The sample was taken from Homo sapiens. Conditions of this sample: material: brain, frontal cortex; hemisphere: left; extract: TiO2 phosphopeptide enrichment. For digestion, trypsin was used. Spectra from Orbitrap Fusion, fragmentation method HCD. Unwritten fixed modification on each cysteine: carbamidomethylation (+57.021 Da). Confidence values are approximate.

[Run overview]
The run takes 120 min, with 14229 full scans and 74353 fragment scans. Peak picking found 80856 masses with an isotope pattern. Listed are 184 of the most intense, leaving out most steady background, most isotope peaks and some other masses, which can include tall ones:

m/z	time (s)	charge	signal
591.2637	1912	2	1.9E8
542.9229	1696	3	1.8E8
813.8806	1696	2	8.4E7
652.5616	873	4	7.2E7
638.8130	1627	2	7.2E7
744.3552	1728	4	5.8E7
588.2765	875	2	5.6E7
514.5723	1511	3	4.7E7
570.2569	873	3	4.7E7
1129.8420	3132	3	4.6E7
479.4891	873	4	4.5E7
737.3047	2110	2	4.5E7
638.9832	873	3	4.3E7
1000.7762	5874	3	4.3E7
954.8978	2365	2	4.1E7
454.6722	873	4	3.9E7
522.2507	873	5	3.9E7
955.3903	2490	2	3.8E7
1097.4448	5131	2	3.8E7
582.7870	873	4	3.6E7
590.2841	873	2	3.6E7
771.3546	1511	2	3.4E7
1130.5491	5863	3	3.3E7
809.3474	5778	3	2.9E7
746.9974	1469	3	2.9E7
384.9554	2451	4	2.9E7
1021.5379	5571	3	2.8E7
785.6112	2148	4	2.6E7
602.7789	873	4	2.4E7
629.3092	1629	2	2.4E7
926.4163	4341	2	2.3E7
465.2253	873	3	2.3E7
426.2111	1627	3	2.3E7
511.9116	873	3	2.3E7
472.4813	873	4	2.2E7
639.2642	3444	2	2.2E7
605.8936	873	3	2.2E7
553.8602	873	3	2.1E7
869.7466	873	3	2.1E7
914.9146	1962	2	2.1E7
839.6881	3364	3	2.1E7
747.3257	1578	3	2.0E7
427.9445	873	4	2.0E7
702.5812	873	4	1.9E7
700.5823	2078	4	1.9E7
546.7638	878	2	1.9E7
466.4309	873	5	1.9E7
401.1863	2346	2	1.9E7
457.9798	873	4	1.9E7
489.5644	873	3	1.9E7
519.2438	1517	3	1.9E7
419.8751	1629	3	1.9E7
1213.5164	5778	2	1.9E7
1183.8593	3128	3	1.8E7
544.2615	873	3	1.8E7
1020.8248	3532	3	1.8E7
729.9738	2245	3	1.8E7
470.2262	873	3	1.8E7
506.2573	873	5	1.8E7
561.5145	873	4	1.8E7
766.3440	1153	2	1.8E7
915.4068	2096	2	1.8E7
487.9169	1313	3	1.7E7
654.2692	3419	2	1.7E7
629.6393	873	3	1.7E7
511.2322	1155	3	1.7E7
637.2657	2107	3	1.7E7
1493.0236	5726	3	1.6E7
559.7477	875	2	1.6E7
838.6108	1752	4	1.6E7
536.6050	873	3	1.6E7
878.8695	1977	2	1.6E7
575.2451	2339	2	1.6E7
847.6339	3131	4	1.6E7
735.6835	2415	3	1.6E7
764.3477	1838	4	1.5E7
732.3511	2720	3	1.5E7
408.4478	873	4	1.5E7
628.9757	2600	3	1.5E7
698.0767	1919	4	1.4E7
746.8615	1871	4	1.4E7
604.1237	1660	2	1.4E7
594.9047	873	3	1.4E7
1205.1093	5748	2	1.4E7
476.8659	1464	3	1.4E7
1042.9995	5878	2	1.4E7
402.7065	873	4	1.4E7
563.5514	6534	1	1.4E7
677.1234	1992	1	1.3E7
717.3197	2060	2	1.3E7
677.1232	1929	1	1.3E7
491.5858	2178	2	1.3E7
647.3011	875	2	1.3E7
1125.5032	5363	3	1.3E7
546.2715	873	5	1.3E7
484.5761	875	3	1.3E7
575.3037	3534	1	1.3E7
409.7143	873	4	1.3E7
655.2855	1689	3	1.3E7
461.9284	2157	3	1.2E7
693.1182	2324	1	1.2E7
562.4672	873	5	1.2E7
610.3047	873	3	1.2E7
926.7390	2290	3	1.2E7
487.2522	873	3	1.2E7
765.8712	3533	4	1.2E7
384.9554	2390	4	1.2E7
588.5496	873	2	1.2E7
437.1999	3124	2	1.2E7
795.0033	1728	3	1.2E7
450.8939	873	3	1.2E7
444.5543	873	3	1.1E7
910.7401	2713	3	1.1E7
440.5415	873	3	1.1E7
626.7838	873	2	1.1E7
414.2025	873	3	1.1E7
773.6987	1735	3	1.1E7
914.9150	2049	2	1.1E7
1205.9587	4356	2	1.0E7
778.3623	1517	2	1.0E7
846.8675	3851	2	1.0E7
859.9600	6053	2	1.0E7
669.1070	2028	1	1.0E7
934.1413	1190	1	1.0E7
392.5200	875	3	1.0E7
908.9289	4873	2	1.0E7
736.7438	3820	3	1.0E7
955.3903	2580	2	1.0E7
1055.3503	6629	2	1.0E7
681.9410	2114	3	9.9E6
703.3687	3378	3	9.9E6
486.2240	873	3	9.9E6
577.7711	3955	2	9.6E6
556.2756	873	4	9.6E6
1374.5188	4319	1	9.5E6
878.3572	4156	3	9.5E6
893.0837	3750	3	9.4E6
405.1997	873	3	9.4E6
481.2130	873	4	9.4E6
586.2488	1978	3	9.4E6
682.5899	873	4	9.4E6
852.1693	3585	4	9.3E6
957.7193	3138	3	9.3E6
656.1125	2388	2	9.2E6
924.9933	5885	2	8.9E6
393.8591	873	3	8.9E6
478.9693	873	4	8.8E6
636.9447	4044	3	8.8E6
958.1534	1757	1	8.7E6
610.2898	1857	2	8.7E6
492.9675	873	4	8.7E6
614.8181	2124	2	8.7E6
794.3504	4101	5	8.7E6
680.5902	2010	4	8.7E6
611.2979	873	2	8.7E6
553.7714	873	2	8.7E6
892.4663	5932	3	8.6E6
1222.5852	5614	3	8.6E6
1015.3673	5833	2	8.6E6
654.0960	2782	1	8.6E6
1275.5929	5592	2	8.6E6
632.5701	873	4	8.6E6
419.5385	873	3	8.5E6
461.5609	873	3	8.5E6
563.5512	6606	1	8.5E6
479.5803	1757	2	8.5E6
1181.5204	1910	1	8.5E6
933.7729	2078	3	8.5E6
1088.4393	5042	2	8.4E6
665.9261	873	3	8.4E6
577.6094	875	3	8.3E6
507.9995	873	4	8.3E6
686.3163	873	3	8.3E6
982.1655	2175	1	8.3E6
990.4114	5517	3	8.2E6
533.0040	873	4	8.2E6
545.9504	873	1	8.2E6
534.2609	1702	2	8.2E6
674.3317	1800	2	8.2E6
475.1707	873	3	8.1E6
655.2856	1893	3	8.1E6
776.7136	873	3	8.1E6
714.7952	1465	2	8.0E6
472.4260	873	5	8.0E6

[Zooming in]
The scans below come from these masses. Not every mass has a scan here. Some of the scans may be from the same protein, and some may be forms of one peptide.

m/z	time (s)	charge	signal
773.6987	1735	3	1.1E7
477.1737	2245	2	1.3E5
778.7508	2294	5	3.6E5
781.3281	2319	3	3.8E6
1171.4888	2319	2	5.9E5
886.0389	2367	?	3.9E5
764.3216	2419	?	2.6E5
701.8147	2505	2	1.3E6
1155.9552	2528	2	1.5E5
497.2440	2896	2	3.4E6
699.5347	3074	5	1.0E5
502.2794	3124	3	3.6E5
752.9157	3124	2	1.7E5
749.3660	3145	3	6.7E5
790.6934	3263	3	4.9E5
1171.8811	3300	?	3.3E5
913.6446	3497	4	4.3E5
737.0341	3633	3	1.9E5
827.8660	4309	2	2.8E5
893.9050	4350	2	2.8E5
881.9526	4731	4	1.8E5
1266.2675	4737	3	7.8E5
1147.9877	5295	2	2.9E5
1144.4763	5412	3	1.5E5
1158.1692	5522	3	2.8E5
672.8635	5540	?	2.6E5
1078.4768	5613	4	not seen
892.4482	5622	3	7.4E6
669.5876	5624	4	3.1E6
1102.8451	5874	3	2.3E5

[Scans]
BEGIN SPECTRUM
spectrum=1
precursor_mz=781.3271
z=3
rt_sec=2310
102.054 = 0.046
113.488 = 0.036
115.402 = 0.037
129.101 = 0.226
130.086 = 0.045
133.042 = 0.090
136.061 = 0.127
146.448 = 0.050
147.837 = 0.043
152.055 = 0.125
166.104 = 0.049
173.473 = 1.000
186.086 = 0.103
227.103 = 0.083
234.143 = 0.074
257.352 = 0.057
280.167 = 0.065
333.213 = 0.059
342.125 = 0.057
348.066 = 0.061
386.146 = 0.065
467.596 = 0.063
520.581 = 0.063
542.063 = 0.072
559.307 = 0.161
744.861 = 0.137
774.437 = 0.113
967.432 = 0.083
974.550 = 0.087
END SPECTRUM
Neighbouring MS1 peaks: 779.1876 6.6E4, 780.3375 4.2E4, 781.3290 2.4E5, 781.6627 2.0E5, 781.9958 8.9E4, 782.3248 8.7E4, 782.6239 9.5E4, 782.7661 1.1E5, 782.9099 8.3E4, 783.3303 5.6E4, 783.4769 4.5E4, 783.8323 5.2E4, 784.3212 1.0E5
Candidate: ANCS(+79.97)PEDPCQETVSKPEVSK
ID confidence: high, 90%
Protein: Proline-rich transmembrane protein 2 (PRRT2, Q7Z6L0)
Identified fragments: 129.101 = y1-H2O, 559.307 = y5, 744.861 = y13++, 774.437 = y7, 186.086 = b2, 133.042 = imm(C(cam)), 974.550 = y9, 234.143 = y2, 386.146 = internal PCQ, 333.213 = y3, 102.054 = imm(E), 130.086 = y1-NH3

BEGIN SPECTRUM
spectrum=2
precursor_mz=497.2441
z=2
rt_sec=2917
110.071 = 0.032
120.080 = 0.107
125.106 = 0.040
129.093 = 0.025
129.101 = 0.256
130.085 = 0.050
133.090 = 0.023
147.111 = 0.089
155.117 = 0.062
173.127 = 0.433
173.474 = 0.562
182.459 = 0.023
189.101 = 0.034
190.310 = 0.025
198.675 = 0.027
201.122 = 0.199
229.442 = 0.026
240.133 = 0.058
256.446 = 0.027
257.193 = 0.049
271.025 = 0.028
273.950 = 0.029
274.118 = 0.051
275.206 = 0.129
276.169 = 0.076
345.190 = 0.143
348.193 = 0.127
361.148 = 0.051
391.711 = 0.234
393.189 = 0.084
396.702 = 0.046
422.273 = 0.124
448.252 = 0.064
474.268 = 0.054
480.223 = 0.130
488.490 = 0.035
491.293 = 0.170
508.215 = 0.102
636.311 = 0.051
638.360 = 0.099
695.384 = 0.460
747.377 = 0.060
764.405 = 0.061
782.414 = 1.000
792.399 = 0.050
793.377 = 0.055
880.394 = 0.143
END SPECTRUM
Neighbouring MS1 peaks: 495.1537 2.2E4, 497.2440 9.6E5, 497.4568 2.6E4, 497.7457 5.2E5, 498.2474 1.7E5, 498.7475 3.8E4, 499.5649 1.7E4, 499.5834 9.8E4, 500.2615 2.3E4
Candidate: LSGFS(+79.97)FKK
ID confidence: very high, 99%
Protein: Myristoylated alanine-rich C-kinase substrate (MARCKS, P29966)
Identified fragments: 782.414 = y7-H3PO4, 695.384 = y6-H3PO4, 173.127 = a2, 129.101 = y1-H2O, 391.711 = y7-H3PO4++, 201.122 = b2, 491.293 = y4-H3PO4, 880.394 = y7, 275.206 = y2, 348.193 = y6-H3PO4++, 422.273 = y3, 120.080 = imm(F), 638.360 = y5-H3PO4, 147.111 = y1, 276.169 = internal FK, 448.252 = p-H3PO4++, 240.133 = b3-H2O, 130.085 = y1-NH3, 257.193 = y2-H2O

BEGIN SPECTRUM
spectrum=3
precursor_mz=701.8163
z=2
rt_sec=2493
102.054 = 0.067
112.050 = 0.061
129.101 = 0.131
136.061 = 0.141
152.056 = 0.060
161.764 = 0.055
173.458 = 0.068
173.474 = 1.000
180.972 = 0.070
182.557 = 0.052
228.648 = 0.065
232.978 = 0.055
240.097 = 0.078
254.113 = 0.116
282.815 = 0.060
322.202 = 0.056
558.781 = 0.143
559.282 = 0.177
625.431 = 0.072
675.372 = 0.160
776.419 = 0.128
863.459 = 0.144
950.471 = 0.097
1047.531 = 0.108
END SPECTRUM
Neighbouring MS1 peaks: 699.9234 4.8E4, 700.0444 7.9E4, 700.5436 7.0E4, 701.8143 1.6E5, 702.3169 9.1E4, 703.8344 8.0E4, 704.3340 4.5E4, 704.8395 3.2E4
Candidate: TSS(+79.97)PSSTGSVSLGR
ID confidence: moderate, 80%
Lower-ranked matches: TS(+79.97)SPSSTGSVSLGR, very low, 5%; other, very low, 15%
Protein: Actin-binding LIM protein 2 (ABLIM2, Q6H8Q1)
Identified fragments for the leading candidate: 559.282 = y12-H3PO4++ isotope, 675.372 = y7, 863.459 = y9, 558.781 = y12-H3PO4++, 776.419 = y8, 1047.531 = y11

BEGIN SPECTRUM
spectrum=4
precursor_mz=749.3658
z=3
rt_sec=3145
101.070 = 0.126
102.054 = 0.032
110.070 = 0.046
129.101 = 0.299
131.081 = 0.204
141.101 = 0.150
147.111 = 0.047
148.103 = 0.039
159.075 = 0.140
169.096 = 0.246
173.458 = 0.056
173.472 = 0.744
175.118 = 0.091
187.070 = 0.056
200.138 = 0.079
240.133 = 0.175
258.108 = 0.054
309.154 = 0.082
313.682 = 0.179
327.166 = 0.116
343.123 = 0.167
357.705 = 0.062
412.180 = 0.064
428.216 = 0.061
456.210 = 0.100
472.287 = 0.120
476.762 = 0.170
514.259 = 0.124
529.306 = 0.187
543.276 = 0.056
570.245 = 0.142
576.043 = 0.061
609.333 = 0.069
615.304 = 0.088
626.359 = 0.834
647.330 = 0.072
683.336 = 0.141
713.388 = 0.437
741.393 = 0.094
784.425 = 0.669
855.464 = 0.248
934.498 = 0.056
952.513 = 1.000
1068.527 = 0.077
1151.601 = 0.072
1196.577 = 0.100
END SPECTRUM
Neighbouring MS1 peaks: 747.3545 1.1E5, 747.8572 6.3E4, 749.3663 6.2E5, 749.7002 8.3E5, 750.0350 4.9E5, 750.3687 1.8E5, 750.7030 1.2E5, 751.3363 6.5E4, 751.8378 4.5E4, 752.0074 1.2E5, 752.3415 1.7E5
Candidate: SAS(+79.97)DINLKGEAQPAASPGPSLR
ID confidence: high, 90%
Lower-ranked matches: S(+79.97)ASDINLKGEAQPAASPGPSLR, very low, 10%
Protein: SH3 and multiple ankyrin repeat domains protein 3 (SHANK3, Q9BYB0)
Identified fragments for the leading candidate: 952.513 = y10, 626.359 = y6, 784.425 = y8, 713.388 = y7, 855.464 = y9, 169.096 = internal PA, 131.081 = a2, 529.306 = y5, 313.682 = y6++, 240.133 = internal PAA, 476.762 = y10++, 343.123 = b4-H3PO4, 141.101 = internal PA-CO, 570.245 = b6-H3PO4, 683.336 = b7-H3PO4, 159.075 = b2, 101.070 = imm(Q), 472.287 = y4, 327.166 = internal PAAS, 1196.577 = b12-H3PO4, 456.210 = b5-H3PO4, 175.118 = y1, 1068.527 = b11-H3PO4, 1151.601 = y12, 609.333 = y6-NH3, 187.070 = internal GE, 934.498 = y10-H2O, 258.108 = internal GEA, 102.054 = imm(E)

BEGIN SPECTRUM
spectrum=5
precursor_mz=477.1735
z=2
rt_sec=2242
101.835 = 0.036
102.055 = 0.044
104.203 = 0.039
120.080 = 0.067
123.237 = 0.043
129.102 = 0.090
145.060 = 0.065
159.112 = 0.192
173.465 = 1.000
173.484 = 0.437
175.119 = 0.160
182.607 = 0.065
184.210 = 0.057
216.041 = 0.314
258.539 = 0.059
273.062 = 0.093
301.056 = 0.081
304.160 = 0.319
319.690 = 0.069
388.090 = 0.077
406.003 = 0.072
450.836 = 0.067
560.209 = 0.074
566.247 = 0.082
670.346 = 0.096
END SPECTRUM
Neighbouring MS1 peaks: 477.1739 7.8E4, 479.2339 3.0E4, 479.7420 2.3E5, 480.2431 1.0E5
Candidate: SGY(+79.97)FDER
ID confidence: moderate, 70%
Lower-ranked matches: other, very low, 30%
Protein: Creatine kinase U-type, mitochondrial (CKMT1A, P12532), if the peptide is right
Identified fragments: 304.160 = y2, 216.041 = imm(Y(ph)), 175.119 = y1, 566.247 = y4, 388.090 = b3, 120.080 = imm(F), 145.060 = b2, 102.055 = imm(E)

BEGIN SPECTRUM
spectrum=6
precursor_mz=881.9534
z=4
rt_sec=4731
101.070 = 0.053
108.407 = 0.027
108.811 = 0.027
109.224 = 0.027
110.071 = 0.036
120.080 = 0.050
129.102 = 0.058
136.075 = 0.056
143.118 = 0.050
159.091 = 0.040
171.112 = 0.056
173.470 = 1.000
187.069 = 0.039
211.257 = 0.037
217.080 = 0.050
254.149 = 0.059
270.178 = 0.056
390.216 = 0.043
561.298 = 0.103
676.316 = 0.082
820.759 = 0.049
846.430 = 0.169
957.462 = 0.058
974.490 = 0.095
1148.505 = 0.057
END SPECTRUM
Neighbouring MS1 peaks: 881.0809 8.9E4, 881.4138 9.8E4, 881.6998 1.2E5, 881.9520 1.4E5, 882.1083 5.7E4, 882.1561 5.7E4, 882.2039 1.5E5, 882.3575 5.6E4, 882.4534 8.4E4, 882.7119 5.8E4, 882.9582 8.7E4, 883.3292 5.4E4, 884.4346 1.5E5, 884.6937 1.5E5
Candidate: none found

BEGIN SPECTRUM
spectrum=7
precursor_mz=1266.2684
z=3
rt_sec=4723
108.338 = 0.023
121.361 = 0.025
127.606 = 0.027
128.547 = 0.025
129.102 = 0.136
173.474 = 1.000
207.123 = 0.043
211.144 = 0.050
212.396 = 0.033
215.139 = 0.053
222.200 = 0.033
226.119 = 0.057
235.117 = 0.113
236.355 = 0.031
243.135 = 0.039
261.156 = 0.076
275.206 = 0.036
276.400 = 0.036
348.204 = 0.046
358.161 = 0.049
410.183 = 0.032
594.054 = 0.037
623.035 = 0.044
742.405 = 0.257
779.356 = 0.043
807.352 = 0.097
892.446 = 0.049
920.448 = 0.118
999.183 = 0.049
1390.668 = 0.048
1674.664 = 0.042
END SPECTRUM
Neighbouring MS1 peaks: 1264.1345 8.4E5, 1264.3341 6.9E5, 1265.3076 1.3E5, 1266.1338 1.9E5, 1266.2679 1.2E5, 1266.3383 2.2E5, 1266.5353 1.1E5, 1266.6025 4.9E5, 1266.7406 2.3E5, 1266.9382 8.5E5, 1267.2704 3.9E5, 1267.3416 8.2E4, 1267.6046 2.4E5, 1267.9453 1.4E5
Candidate: IEDSQPHIPLIDDTDLEEDAALKQNSS(+79.97)PPSSLNK
ID confidence: low, 45%
Lower-ranked matches: IEDSQPHIPLIDDTDLEEDAALKQNS(+79.97)SPPSSLNK, very low, 10%; other, low, 45%
Protein: Plasma membrane calcium-transporting ATPase 2 (ATP2B2, Q01814), if the peptide is right
Identified fragments for the leading candidate: 742.405 = y7, 129.102 = y1-H2O, 920.448 = b8, 807.352 = b7, 261.156 = y2, 215.139 = a2, 358.161 = b3, 1390.668 = y25++, 348.204 = internal PHI, 243.135 = b2

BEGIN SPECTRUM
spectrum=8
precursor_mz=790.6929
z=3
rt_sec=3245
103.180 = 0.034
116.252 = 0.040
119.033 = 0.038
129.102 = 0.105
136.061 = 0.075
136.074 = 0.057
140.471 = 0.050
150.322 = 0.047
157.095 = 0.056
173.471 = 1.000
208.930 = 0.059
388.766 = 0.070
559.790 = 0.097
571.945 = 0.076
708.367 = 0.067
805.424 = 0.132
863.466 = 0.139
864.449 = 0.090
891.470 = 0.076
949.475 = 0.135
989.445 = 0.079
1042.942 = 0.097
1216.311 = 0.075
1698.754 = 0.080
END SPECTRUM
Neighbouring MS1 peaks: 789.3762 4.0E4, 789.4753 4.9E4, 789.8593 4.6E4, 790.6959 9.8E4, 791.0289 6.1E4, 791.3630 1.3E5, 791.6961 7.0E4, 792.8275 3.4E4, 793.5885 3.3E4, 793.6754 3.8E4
Candidate: SRSPS(+79.97)PSPLPS(+79.97)PASGPGPGAPGPR
ID confidence: very low, 20%
Lower-ranked matches: SRSPSPS(+79.97)PLPS(+79.97)PASGPGPGAPGPR, very low, 20%; SRS(+79.97)PSPSPLPS(+79.97)PASGPGPGAPGPR, very low, 15%; other, low, 45%
Protein: SH3 and multiple ankyrin repeat domains protein 3 (SHANK3, Q9BYB0), if the peptide is right
Identified fragments for the leading candidate: 949.475 = y11, 805.424 = y9, 989.445 = b9, 891.470 = b9-H3PO4, 708.367 = y8

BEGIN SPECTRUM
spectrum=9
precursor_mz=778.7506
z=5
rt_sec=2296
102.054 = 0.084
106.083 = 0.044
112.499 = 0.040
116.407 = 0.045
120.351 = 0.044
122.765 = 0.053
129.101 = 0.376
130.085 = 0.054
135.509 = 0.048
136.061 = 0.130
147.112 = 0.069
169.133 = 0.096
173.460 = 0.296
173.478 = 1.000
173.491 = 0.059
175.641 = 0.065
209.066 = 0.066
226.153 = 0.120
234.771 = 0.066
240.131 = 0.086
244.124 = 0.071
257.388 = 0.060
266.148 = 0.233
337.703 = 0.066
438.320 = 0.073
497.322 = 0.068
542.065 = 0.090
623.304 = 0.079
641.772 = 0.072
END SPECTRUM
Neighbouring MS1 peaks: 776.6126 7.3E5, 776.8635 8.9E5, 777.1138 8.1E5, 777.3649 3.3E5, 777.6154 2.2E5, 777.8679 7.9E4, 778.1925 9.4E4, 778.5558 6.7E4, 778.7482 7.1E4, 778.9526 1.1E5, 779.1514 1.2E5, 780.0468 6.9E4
Candidate: unassigned

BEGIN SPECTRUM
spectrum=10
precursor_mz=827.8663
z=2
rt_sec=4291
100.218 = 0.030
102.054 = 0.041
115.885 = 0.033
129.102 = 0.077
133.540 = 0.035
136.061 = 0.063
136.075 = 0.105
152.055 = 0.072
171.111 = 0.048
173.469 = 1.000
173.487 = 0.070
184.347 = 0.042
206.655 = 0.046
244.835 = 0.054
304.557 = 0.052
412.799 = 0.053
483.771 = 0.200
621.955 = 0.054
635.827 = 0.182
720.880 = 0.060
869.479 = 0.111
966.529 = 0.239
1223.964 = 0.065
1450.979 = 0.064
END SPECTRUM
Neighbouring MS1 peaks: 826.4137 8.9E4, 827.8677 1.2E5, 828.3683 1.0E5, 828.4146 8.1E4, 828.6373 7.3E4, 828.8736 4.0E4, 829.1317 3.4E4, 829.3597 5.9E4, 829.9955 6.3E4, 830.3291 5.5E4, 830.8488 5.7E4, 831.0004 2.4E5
Candidate: LGSS(+79.97)PS(+79.97)PPGGVSSLPR
ID confidence: very low, 35%
Lower-ranked matches: LGS(+79.97)S(+79.97)PSPPGGVSSLPR, very low, 10%; LGS(+79.97)SPS(+79.97)PPGGVSSLPR, very low, 10%; other, low, 45%
Protein: Transmembrane protein 74B (TMEM74B, Q9NUR3), if the peptide is right
Identified fragments for the leading candidate: 966.529 = y10, 483.771 = y10++, 869.479 = y9, 171.111 = b2

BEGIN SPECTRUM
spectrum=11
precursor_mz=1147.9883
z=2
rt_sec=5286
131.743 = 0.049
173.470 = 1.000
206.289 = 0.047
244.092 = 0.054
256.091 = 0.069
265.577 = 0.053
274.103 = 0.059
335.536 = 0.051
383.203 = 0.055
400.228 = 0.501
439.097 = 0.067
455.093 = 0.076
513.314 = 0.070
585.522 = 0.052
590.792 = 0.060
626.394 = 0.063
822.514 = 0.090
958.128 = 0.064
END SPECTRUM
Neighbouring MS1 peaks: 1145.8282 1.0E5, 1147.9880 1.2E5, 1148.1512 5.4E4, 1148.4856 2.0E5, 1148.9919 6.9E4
Candidate: DSALQDTDDS(+79.97)DDDPVLIPGAR
ID confidence: low, 60%
Lower-ranked matches: DSALQDT(+79.97)DDSDDDPVLIPGAR, very low, 25%; other, very low, 15%
Protein: DDB1- and CUL4-associated factor 6 (DCAF6, Q58WW2)
Identified fragments for the leading candidate: 400.228 = y4, 822.514 = y8, 513.314 = y5, 256.091 = b3-H2O, 626.394 = y6, 274.103 = b3, 383.203 = y4-NH3

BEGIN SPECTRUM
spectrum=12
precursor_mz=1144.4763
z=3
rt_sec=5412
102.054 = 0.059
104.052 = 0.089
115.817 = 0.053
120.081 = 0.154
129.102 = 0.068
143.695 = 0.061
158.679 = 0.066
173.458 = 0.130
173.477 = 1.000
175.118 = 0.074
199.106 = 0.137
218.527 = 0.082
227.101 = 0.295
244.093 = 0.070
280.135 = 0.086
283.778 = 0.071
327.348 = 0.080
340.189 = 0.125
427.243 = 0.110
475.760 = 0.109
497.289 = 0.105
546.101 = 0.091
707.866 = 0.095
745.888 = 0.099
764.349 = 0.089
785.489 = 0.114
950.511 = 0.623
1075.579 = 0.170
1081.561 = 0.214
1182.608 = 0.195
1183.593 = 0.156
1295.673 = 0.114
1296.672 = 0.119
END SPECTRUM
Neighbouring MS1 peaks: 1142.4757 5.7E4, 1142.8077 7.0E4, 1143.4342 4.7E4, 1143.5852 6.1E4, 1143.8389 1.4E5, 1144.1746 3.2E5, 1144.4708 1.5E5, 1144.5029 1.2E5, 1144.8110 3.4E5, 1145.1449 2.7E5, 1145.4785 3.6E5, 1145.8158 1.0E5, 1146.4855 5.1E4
Candidate: GDMS(+79.97)DEDDENEFFDAPEIITMPENLGHKR
ID confidence: high, 90%
Protein: Oxysterol-binding protein 1 (OSBP, P22059)
Identified fragments: 950.511 = y8, 1081.561 = y9, 1182.608 = y10, 120.081 = imm(F), 1296.672 = y11 isotope, 1295.673 = y11, 427.243 = y7++, 475.760 = y8++, 497.289 = y4, 104.052 = imm(M), 175.118 = y1, 102.054 = imm(E)

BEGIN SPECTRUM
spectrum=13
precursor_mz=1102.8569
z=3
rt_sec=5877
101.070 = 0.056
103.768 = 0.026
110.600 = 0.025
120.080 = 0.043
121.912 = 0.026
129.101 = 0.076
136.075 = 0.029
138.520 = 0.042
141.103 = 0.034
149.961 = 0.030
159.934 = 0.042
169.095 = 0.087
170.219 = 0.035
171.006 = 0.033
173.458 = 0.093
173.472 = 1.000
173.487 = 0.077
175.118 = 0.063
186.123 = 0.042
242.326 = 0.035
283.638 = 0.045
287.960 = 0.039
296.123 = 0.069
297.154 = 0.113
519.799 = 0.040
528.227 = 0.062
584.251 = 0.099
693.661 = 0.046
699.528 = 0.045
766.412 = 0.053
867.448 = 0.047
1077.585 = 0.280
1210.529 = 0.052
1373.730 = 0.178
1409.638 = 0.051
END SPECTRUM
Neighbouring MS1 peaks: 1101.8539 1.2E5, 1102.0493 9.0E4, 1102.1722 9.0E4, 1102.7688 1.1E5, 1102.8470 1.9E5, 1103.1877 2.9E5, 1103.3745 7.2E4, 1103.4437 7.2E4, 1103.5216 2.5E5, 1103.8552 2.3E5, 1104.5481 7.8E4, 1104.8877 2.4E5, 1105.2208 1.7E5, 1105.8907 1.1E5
Candidate: IPEDEIWQS(+79.97)EPESVDVPAQPITTTFLER
ID confidence: very low, 30%
Lower-ranked matches: IPEDEIWQSEPES(+79.97)VDVPAQPITTTFLER, very low, 30%; other, low, 40%
Protein: Amine oxidase [flavin-containing] B (MAOB, P27338), if the peptide is right
Identified fragments for the leading candidate: 1077.585 = y9, 1373.730 = y12, 297.154 = internal PAQ, 584.251 = b5, 175.118 = y1, 528.227 = internal PESVD, 101.070 = imm(Q), 867.448 = y7, 120.080 = imm(F)

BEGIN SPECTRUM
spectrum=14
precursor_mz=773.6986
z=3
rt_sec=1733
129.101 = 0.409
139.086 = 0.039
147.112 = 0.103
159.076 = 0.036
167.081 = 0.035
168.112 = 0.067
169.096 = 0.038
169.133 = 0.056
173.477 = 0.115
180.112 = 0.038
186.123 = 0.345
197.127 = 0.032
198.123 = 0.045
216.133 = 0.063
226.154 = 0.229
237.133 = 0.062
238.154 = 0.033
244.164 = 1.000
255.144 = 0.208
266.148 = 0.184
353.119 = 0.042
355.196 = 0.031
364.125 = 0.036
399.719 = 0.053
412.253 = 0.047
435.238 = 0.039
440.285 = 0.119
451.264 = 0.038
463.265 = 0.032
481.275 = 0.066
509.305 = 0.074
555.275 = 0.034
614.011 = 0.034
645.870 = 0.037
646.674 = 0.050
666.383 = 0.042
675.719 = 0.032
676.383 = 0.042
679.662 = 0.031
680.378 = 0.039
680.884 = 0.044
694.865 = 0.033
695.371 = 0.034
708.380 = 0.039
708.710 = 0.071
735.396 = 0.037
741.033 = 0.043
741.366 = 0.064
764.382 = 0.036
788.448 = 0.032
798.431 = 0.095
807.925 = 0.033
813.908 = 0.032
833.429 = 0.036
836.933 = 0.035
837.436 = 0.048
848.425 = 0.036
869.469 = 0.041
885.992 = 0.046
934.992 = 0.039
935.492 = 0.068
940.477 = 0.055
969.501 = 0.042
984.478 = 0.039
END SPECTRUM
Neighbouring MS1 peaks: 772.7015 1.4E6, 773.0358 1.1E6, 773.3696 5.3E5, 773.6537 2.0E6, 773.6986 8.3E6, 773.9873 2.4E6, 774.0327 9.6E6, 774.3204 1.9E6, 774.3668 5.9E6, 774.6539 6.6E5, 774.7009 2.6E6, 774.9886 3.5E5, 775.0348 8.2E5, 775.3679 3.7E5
Candidate: KGDTGEDGYPGGPGPPGPIGDPGPK
ID confidence: low, 50%
Lower-ranked matches: other, low, 50%
Protein: Collagen alpha-4(IV) chain (COL4A4, P53420), if the peptide is right
Identified fragments: 244.164 = y2, 129.101 = y1-H2O, 186.123 = b2, 226.154 = y2-H2O, 147.112 = y1, 168.112 = b2-H2O, 837.436 = y9, 169.096 = b2-NH3

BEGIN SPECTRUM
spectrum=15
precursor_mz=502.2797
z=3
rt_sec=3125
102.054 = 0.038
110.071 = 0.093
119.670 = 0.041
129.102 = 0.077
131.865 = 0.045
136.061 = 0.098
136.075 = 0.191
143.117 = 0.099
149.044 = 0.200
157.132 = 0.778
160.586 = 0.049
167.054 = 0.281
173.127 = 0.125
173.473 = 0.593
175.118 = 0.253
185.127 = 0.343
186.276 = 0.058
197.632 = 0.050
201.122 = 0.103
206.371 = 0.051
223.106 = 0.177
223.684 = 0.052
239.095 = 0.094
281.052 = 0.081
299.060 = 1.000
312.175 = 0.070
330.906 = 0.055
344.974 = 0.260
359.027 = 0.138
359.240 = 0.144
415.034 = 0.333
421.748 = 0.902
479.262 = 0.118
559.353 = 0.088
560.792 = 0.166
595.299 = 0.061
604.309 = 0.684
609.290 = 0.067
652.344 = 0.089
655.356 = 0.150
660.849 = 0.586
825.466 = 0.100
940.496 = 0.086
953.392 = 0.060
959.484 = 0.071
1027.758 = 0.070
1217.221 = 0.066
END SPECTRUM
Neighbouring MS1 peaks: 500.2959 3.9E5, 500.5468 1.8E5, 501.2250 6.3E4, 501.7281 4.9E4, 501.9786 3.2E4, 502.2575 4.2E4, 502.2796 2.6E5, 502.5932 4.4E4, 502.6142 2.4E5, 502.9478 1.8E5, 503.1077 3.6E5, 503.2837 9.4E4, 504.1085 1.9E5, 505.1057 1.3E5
Candidate: ALLSYDGLNQRVR
ID confidence: very high, 99%
Protein: Mammalian ependymin-related protein 1 (EPDR1, Q9UM22)
Identified fragments: 421.748 = y7++, 157.132 = a2, 604.309 = y10++, 660.849 = y11++, 185.127 = b2, 175.118 = y1, 136.075 = imm(Y), 560.792 = y9++, 655.356 = y5-NH3, 173.127 = internal LS-CO, 479.262 = y8++, 201.122 = internal LS, 825.466 = y7-NH3, 940.496 = y8-NH3, 595.299 = y10-H2O++

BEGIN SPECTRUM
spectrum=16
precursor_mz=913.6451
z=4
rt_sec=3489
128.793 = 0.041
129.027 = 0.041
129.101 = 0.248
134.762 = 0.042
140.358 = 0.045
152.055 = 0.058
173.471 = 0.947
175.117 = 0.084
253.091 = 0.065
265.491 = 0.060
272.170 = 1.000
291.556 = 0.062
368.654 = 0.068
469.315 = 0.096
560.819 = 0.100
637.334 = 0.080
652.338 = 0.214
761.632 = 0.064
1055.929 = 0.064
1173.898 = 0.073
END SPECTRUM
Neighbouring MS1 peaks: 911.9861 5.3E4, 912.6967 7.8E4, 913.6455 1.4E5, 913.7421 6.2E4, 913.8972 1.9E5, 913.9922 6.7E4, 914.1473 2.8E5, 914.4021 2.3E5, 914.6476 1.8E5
Candidate: KVQIPVSRPDPEPVS(+79.97)DNEEDS(+79.97)YDEEIHDPR
ID confidence: very low, 20%
Lower-ranked matches: KVQIPVSRPDPEPVS(+79.97)DNEEDSY(+79.97)DEEIHDPR, very low, 10%; KVQIPVSRPDPEPVSDNEEDS(+79.97)Y(+79.97)DEEIHDPR, very low, 10%; KVQIPVS(+79.97)RPDPEPVS(+79.97)DNEEDSYDEEIHDPR, very low, 5%; other, low, 55%
Protein: Tight junction protein 1 (TJP1, Q07157), if the peptide is right
Identified fragments for the leading candidate: 272.170 = y2, 652.338 = internal PVSRPD, 560.819 = b10++, 469.315 = b4, 175.117 = y1, 637.334 = y5

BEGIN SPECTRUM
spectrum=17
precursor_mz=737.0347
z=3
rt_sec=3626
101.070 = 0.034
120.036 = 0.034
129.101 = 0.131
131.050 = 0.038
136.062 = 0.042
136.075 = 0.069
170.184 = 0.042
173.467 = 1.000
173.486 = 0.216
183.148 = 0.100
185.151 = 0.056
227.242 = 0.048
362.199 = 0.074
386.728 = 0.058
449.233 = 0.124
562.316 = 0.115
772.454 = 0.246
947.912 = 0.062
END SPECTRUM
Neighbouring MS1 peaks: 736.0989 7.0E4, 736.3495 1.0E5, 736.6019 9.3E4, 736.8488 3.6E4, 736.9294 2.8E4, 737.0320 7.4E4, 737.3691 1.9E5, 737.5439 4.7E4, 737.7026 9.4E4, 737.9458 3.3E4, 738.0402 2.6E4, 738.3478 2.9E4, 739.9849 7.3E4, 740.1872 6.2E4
Candidate: SSAQS(+79.97)PERQVSSIPIISGGTK
ID confidence: very low, 30%
Lower-ranked matches: SSAQSPERQVSS(+79.97)IPIISGGTK, very low, 10%; SSAQSPERQVS(+79.97)SIPIISGGTK, very low, 10%; other, low, 50%
Protein: Intermembrane lipid transfer protein VPS13C (VPS13C, Q709C8), if the peptide is right
Identified fragments for the leading candidate: 772.454 = y8, 129.101 = y1-H2O, 449.233 = y5, 562.316 = y6, 362.199 = y4, 386.728 = y8++, 101.070 = imm(Q)

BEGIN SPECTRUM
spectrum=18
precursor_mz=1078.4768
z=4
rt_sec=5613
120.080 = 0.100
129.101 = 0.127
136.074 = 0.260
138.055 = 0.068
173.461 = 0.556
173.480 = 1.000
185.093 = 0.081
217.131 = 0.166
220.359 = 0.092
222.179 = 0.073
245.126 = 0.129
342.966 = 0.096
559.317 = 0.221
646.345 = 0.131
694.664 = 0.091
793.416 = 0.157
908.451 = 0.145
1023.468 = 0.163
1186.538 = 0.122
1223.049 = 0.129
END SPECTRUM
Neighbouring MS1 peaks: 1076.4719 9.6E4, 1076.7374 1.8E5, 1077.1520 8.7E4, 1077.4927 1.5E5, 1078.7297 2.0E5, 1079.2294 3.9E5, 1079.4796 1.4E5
Candidate: no reliable match

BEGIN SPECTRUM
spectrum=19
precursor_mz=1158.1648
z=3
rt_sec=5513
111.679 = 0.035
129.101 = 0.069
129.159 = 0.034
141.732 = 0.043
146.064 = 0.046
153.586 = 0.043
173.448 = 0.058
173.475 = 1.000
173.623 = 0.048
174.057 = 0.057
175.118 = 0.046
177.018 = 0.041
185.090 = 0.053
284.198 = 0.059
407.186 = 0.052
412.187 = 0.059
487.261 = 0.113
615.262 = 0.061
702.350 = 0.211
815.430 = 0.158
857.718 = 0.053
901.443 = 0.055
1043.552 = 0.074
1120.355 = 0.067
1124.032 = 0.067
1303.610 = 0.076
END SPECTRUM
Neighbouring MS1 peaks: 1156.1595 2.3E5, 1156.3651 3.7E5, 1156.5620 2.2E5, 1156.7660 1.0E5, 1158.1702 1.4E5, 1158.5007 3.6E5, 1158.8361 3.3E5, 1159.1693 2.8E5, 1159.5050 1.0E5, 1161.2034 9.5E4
Candidate: (+42.01)-MLDPS(+79.97)SSEEESDEIVEEESGKEVLGSAPSGAR
ID confidence: very low, 15%
Lower-ranked matches: (+42.01)-MLDPSSSEEES(+79.97)DEIVEEESGKEVLGSAPSGAR, very low, 15%; (+42.01)-MLDPSSS(+79.97)EEESDEIVEEESGKEVLGSAPSGAR, very low, 10%; (+42.01)-MLDPSS(+79.97)SEEESDEIVEEESGKEVLGSAPSGAR, very low, 10%; other, low, 50%
Protein: Calcium-dependent secretion activator 1 (CADPS, Q9ULU8), if the peptide is right
Identified fragments for the leading candidate: 702.350 = y8, 815.430 = y9, 487.261 = y5, 1043.552 = y11, 174.057 = b1, 901.443 = y18++, 175.118 = y1, 146.064 = a1

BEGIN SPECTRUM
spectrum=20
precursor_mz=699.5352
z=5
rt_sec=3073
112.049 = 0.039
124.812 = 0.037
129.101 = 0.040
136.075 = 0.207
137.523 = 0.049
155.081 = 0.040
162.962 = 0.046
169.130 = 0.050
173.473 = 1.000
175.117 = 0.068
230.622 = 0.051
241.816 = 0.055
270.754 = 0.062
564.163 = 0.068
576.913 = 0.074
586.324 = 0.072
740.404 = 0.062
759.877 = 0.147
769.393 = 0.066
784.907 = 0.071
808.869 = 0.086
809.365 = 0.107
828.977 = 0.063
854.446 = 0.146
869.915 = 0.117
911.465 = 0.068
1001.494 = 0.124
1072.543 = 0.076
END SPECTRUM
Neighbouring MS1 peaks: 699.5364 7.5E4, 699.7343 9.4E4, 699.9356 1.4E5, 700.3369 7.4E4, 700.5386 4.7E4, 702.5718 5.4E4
Candidate: EPS(+79.97)PTHRGPRPGGLDYGAGDGPGLAFGGPGPAKDR
ID confidence: low, 50%
Lower-ranked matches: EPSPT(+79.97)HRGPRPGGLDYGAGDGPGLAFGGPGPAKDR, very low, 5%; other, low, 45%
Protein: SH3 and multiple ankyrin repeat domains protein 3 (SHANK3, Q9BYB0), if the peptide is right
Identified fragments for the leading candidate: 136.075 = imm(Y), 854.446 = y9, 1001.494 = y10, 809.365 = b15-NH3++, 808.869 = b15-H2O++, 1072.543 = y11, 586.324 = y5, 784.907 = y17++, 175.117 = y1, 740.404 = y7

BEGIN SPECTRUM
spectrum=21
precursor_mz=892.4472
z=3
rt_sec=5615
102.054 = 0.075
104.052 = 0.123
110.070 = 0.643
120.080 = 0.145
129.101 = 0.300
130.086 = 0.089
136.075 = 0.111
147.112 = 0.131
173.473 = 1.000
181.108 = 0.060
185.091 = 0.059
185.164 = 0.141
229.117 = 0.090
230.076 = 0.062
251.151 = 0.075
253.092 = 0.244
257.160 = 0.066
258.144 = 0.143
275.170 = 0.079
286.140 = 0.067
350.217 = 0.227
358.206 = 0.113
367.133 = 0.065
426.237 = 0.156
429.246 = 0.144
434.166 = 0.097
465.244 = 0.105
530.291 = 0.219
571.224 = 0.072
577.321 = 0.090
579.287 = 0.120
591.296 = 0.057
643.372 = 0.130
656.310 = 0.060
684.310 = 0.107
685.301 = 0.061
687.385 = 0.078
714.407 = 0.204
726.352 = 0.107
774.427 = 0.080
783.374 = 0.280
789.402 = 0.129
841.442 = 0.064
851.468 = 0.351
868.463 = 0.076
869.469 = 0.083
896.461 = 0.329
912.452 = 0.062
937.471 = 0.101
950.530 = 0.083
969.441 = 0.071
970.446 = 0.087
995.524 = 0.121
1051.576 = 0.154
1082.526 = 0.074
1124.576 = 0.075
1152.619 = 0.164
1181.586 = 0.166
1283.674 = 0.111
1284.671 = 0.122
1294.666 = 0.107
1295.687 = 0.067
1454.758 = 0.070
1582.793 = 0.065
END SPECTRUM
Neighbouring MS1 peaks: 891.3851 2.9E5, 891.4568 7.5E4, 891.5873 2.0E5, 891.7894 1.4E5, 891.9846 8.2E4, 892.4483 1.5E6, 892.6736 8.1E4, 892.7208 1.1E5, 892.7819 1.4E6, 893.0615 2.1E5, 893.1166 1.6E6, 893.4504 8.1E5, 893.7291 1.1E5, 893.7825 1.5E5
Candidate: VIHDNFGIVEGLMTTVHAITAT(+79.97)QK
ID confidence: high, 90%
Lower-ranked matches: VIHDNFGIVEGLMTTVHAIT(+79.97)ATQK, very low, 10%
Protein: Glyceraldehyde-3-phosphate dehydrogenase (GAPDH, P04406)
Identified fragments for the leading candidate: 110.070 = imm(H), 851.468 = y8-H3PO4, 896.461 = b8, 129.101 = y1-H2O, 783.374 = b7, 253.092 = internal HD, 350.217 = b3, 530.291 = y5-H3PO4, 714.407 = y7-H3PO4, 1181.586 = b11, 1152.619 = y11-H3PO4, 426.237 = y8-H3PO4++, 1051.576 = y10-H3PO4, 120.080 = imm(F), 429.246 = y4-H3PO4, 258.144 = y2-NH3, 185.164 = a2, 147.112 = y1, 643.372 = y6-H3PO4, 104.052 = imm(M), 1284.671 = y12-H3PO4 isotope, 995.524 = b9, 579.287 = b5, 358.206 = y3-H3PO4, 1283.674 = y12-H3PO4, 1294.666 = b12, 726.352 = b6, 465.244 = b4, 434.166 = internal DNFG, 229.117 = internal VE, 130.086 = y1-NH3, 950.530 = y9-H3PO4, 869.469 = a8 isotope, 275.170 = y2, 868.463 = a8, 251.151 = internal IH, 102.054 = imm(E), 1124.576 = b10, 286.140 = internal VEG, 257.160 = y2-H2O, 367.133 = internal HDN, 841.442 = y16-H3PO4++, 230.076 = internal DN, 591.296 = b11++

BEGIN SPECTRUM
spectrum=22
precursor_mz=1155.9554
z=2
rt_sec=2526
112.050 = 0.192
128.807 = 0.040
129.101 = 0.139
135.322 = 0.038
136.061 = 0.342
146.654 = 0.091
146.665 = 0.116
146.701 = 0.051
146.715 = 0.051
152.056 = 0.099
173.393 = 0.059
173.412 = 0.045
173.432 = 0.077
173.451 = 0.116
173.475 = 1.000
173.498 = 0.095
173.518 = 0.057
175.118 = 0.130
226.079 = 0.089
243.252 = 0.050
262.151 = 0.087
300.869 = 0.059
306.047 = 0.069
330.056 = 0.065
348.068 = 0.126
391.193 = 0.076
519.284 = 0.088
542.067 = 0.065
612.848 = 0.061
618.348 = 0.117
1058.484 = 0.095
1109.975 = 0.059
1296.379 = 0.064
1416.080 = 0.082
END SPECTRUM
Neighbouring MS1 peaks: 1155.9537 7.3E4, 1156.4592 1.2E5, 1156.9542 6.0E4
Candidate: VS(+79.97)EEDQSLENS(+79.97)EADVKESR
ID confidence: low, 45%
Lower-ranked matches: VSEEDQS(+79.97)LENS(+79.97)EADVKESR, very low, 30%; VS(+79.97)EEDQS(+79.97)LENSEADVKESR, very low, 10%
Protein: ATP-binding cassette sub-family A member 2 (ABCA2, Q9BZC7)
Identified fragments for the leading candidate: 175.118 = y1, 618.348 = y5, 519.284 = y4, 262.151 = y2, 391.193 = y3

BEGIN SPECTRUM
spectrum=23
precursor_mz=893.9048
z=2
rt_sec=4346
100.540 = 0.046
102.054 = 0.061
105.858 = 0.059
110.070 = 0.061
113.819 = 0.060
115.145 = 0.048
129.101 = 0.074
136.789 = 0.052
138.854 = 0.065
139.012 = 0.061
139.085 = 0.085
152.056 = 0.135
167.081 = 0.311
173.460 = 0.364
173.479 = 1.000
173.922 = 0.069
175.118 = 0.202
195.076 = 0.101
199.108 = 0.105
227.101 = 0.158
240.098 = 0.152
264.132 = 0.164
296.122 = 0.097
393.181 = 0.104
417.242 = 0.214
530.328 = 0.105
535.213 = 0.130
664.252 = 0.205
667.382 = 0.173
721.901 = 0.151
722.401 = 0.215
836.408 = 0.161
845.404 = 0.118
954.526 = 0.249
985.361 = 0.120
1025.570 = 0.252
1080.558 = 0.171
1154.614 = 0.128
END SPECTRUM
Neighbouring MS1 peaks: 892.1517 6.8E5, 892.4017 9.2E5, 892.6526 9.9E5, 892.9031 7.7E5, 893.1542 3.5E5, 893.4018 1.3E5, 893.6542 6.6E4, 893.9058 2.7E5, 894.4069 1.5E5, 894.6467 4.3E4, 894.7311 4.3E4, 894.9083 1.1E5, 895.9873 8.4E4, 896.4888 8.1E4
Candidate: (-17.03)-QQES(+79.97)PEASSLHILER
ID confidence: very high, 98%
Protein: Ankyrin repeat domain-containing protein 24 (ANKRD24, Q8TF21)
Identified fragments: 1025.570 = y9, 954.526 = y8, 417.242 = y3, 664.252 = b6-H3PO4, 175.118 = y1, 667.382 = y5, 240.098 = b2, 535.213 = b5-H3PO4, 1154.614 = y10, 530.328 = y4, 110.070 = imm(H), 102.054 = imm(E)

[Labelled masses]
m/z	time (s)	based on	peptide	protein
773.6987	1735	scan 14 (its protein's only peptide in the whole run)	KGDTGEDGYPGGPGPPGPIGDPGPK (only a guess)	COL4A4, if the peptide is right (rests on one peptide)
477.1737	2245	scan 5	SGY(+79.97)FDER (uncertain)	CKMT1A, if the peptide is right
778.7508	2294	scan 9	unknown	-
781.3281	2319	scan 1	ANCS(+79.97)PEDPCQETVSKPEVSK	PRRT2
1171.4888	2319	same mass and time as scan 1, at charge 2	ANCS(+79.97)PEDPCQETVSKPEVSK	PRRT2
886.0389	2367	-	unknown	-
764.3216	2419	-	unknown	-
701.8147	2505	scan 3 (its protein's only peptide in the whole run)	TSS(+79.97)PSSTGSVSLGR (site uncertain)	ABLIM2 (rests on one peptide)
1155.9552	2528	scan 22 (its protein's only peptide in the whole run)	VS(+79.97)EEDQSLENS(+79.97)EADVKESR (site uncertain)	ABCA2 (rests on one peptide)
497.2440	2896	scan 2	LSGFS(+79.97)FKK	MARCKS
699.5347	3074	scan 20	EPS(+79.97)PTHRGPRPGGLDYGAGDGPGLAFGGPGPAKDR (only a guess)	SHANK3, if the peptide is right
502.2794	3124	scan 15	ALLSYDGLNQRVR	EPDR1
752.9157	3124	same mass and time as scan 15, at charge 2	ALLSYDGLNQRVR	EPDR1
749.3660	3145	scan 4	SAS(+79.97)DINLKGEAQPAASPGPSLR (site uncertain)	SHANK3
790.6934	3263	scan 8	SRSPS(+79.97)PSPLPS(+79.97)PASGPGPGAPGPR (only a guess)	SHANK3, if the peptide is right
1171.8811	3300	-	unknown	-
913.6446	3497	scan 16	KVQIPVSRPDPEPVS(+79.97)DNEEDS(+79.97)YDEEIHDPR (only a guess)	TJP1, if the peptide is right
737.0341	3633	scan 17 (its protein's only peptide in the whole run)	SSAQS(+79.97)PERQVSSIPIISGGTK (only a guess)	VPS13C, if the peptide is right (rests on one peptide)
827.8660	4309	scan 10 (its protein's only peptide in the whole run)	LGSS(+79.97)PS(+79.97)PPGGVSSLPR (only a guess)	TMEM74B, if the peptide is right (rests on one peptide)
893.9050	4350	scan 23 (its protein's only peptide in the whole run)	(-17.03)-QQES(+79.97)PEASSLHILER	ANKRD24 (rests on one peptide)
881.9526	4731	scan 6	unknown	-
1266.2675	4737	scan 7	IEDSQPHIPLIDDTDLEEDAALKQNSS(+79.97)PPSSLNK (only a guess)	ATP2B2, if the peptide is right
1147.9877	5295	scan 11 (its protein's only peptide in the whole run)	DSALQDTDDS(+79.97)DDDPVLIPGAR (site uncertain)	DCAF6 (rests on one peptide)
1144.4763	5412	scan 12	GDMS(+79.97)DEDDENEFFDAPEIITMPENLGHKR	OSBP
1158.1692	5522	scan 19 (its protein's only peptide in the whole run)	(+42.01)-MLDPS(+79.97)SSEEESDEIVEEESGKEVLGSAPSGAR (only a guess)	CADPS, if the peptide is right (rests on one peptide)
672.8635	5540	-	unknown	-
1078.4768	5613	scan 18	unknown	-
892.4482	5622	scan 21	VIHDNFGIVEGLMTTVHAITAT(+79.97)QK (site uncertain)	GAPDH
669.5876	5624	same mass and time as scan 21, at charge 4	VIHDNFGIVEGLMTTVHAITAT(+79.97)QK (site uncertain)	GAPDH
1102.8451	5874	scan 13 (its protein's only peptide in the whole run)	IPEDEIWQS(+79.97)EPESVDVPAQPITTTFLER (only a guess)	MAOB, if the peptide is right (rests on one peptide)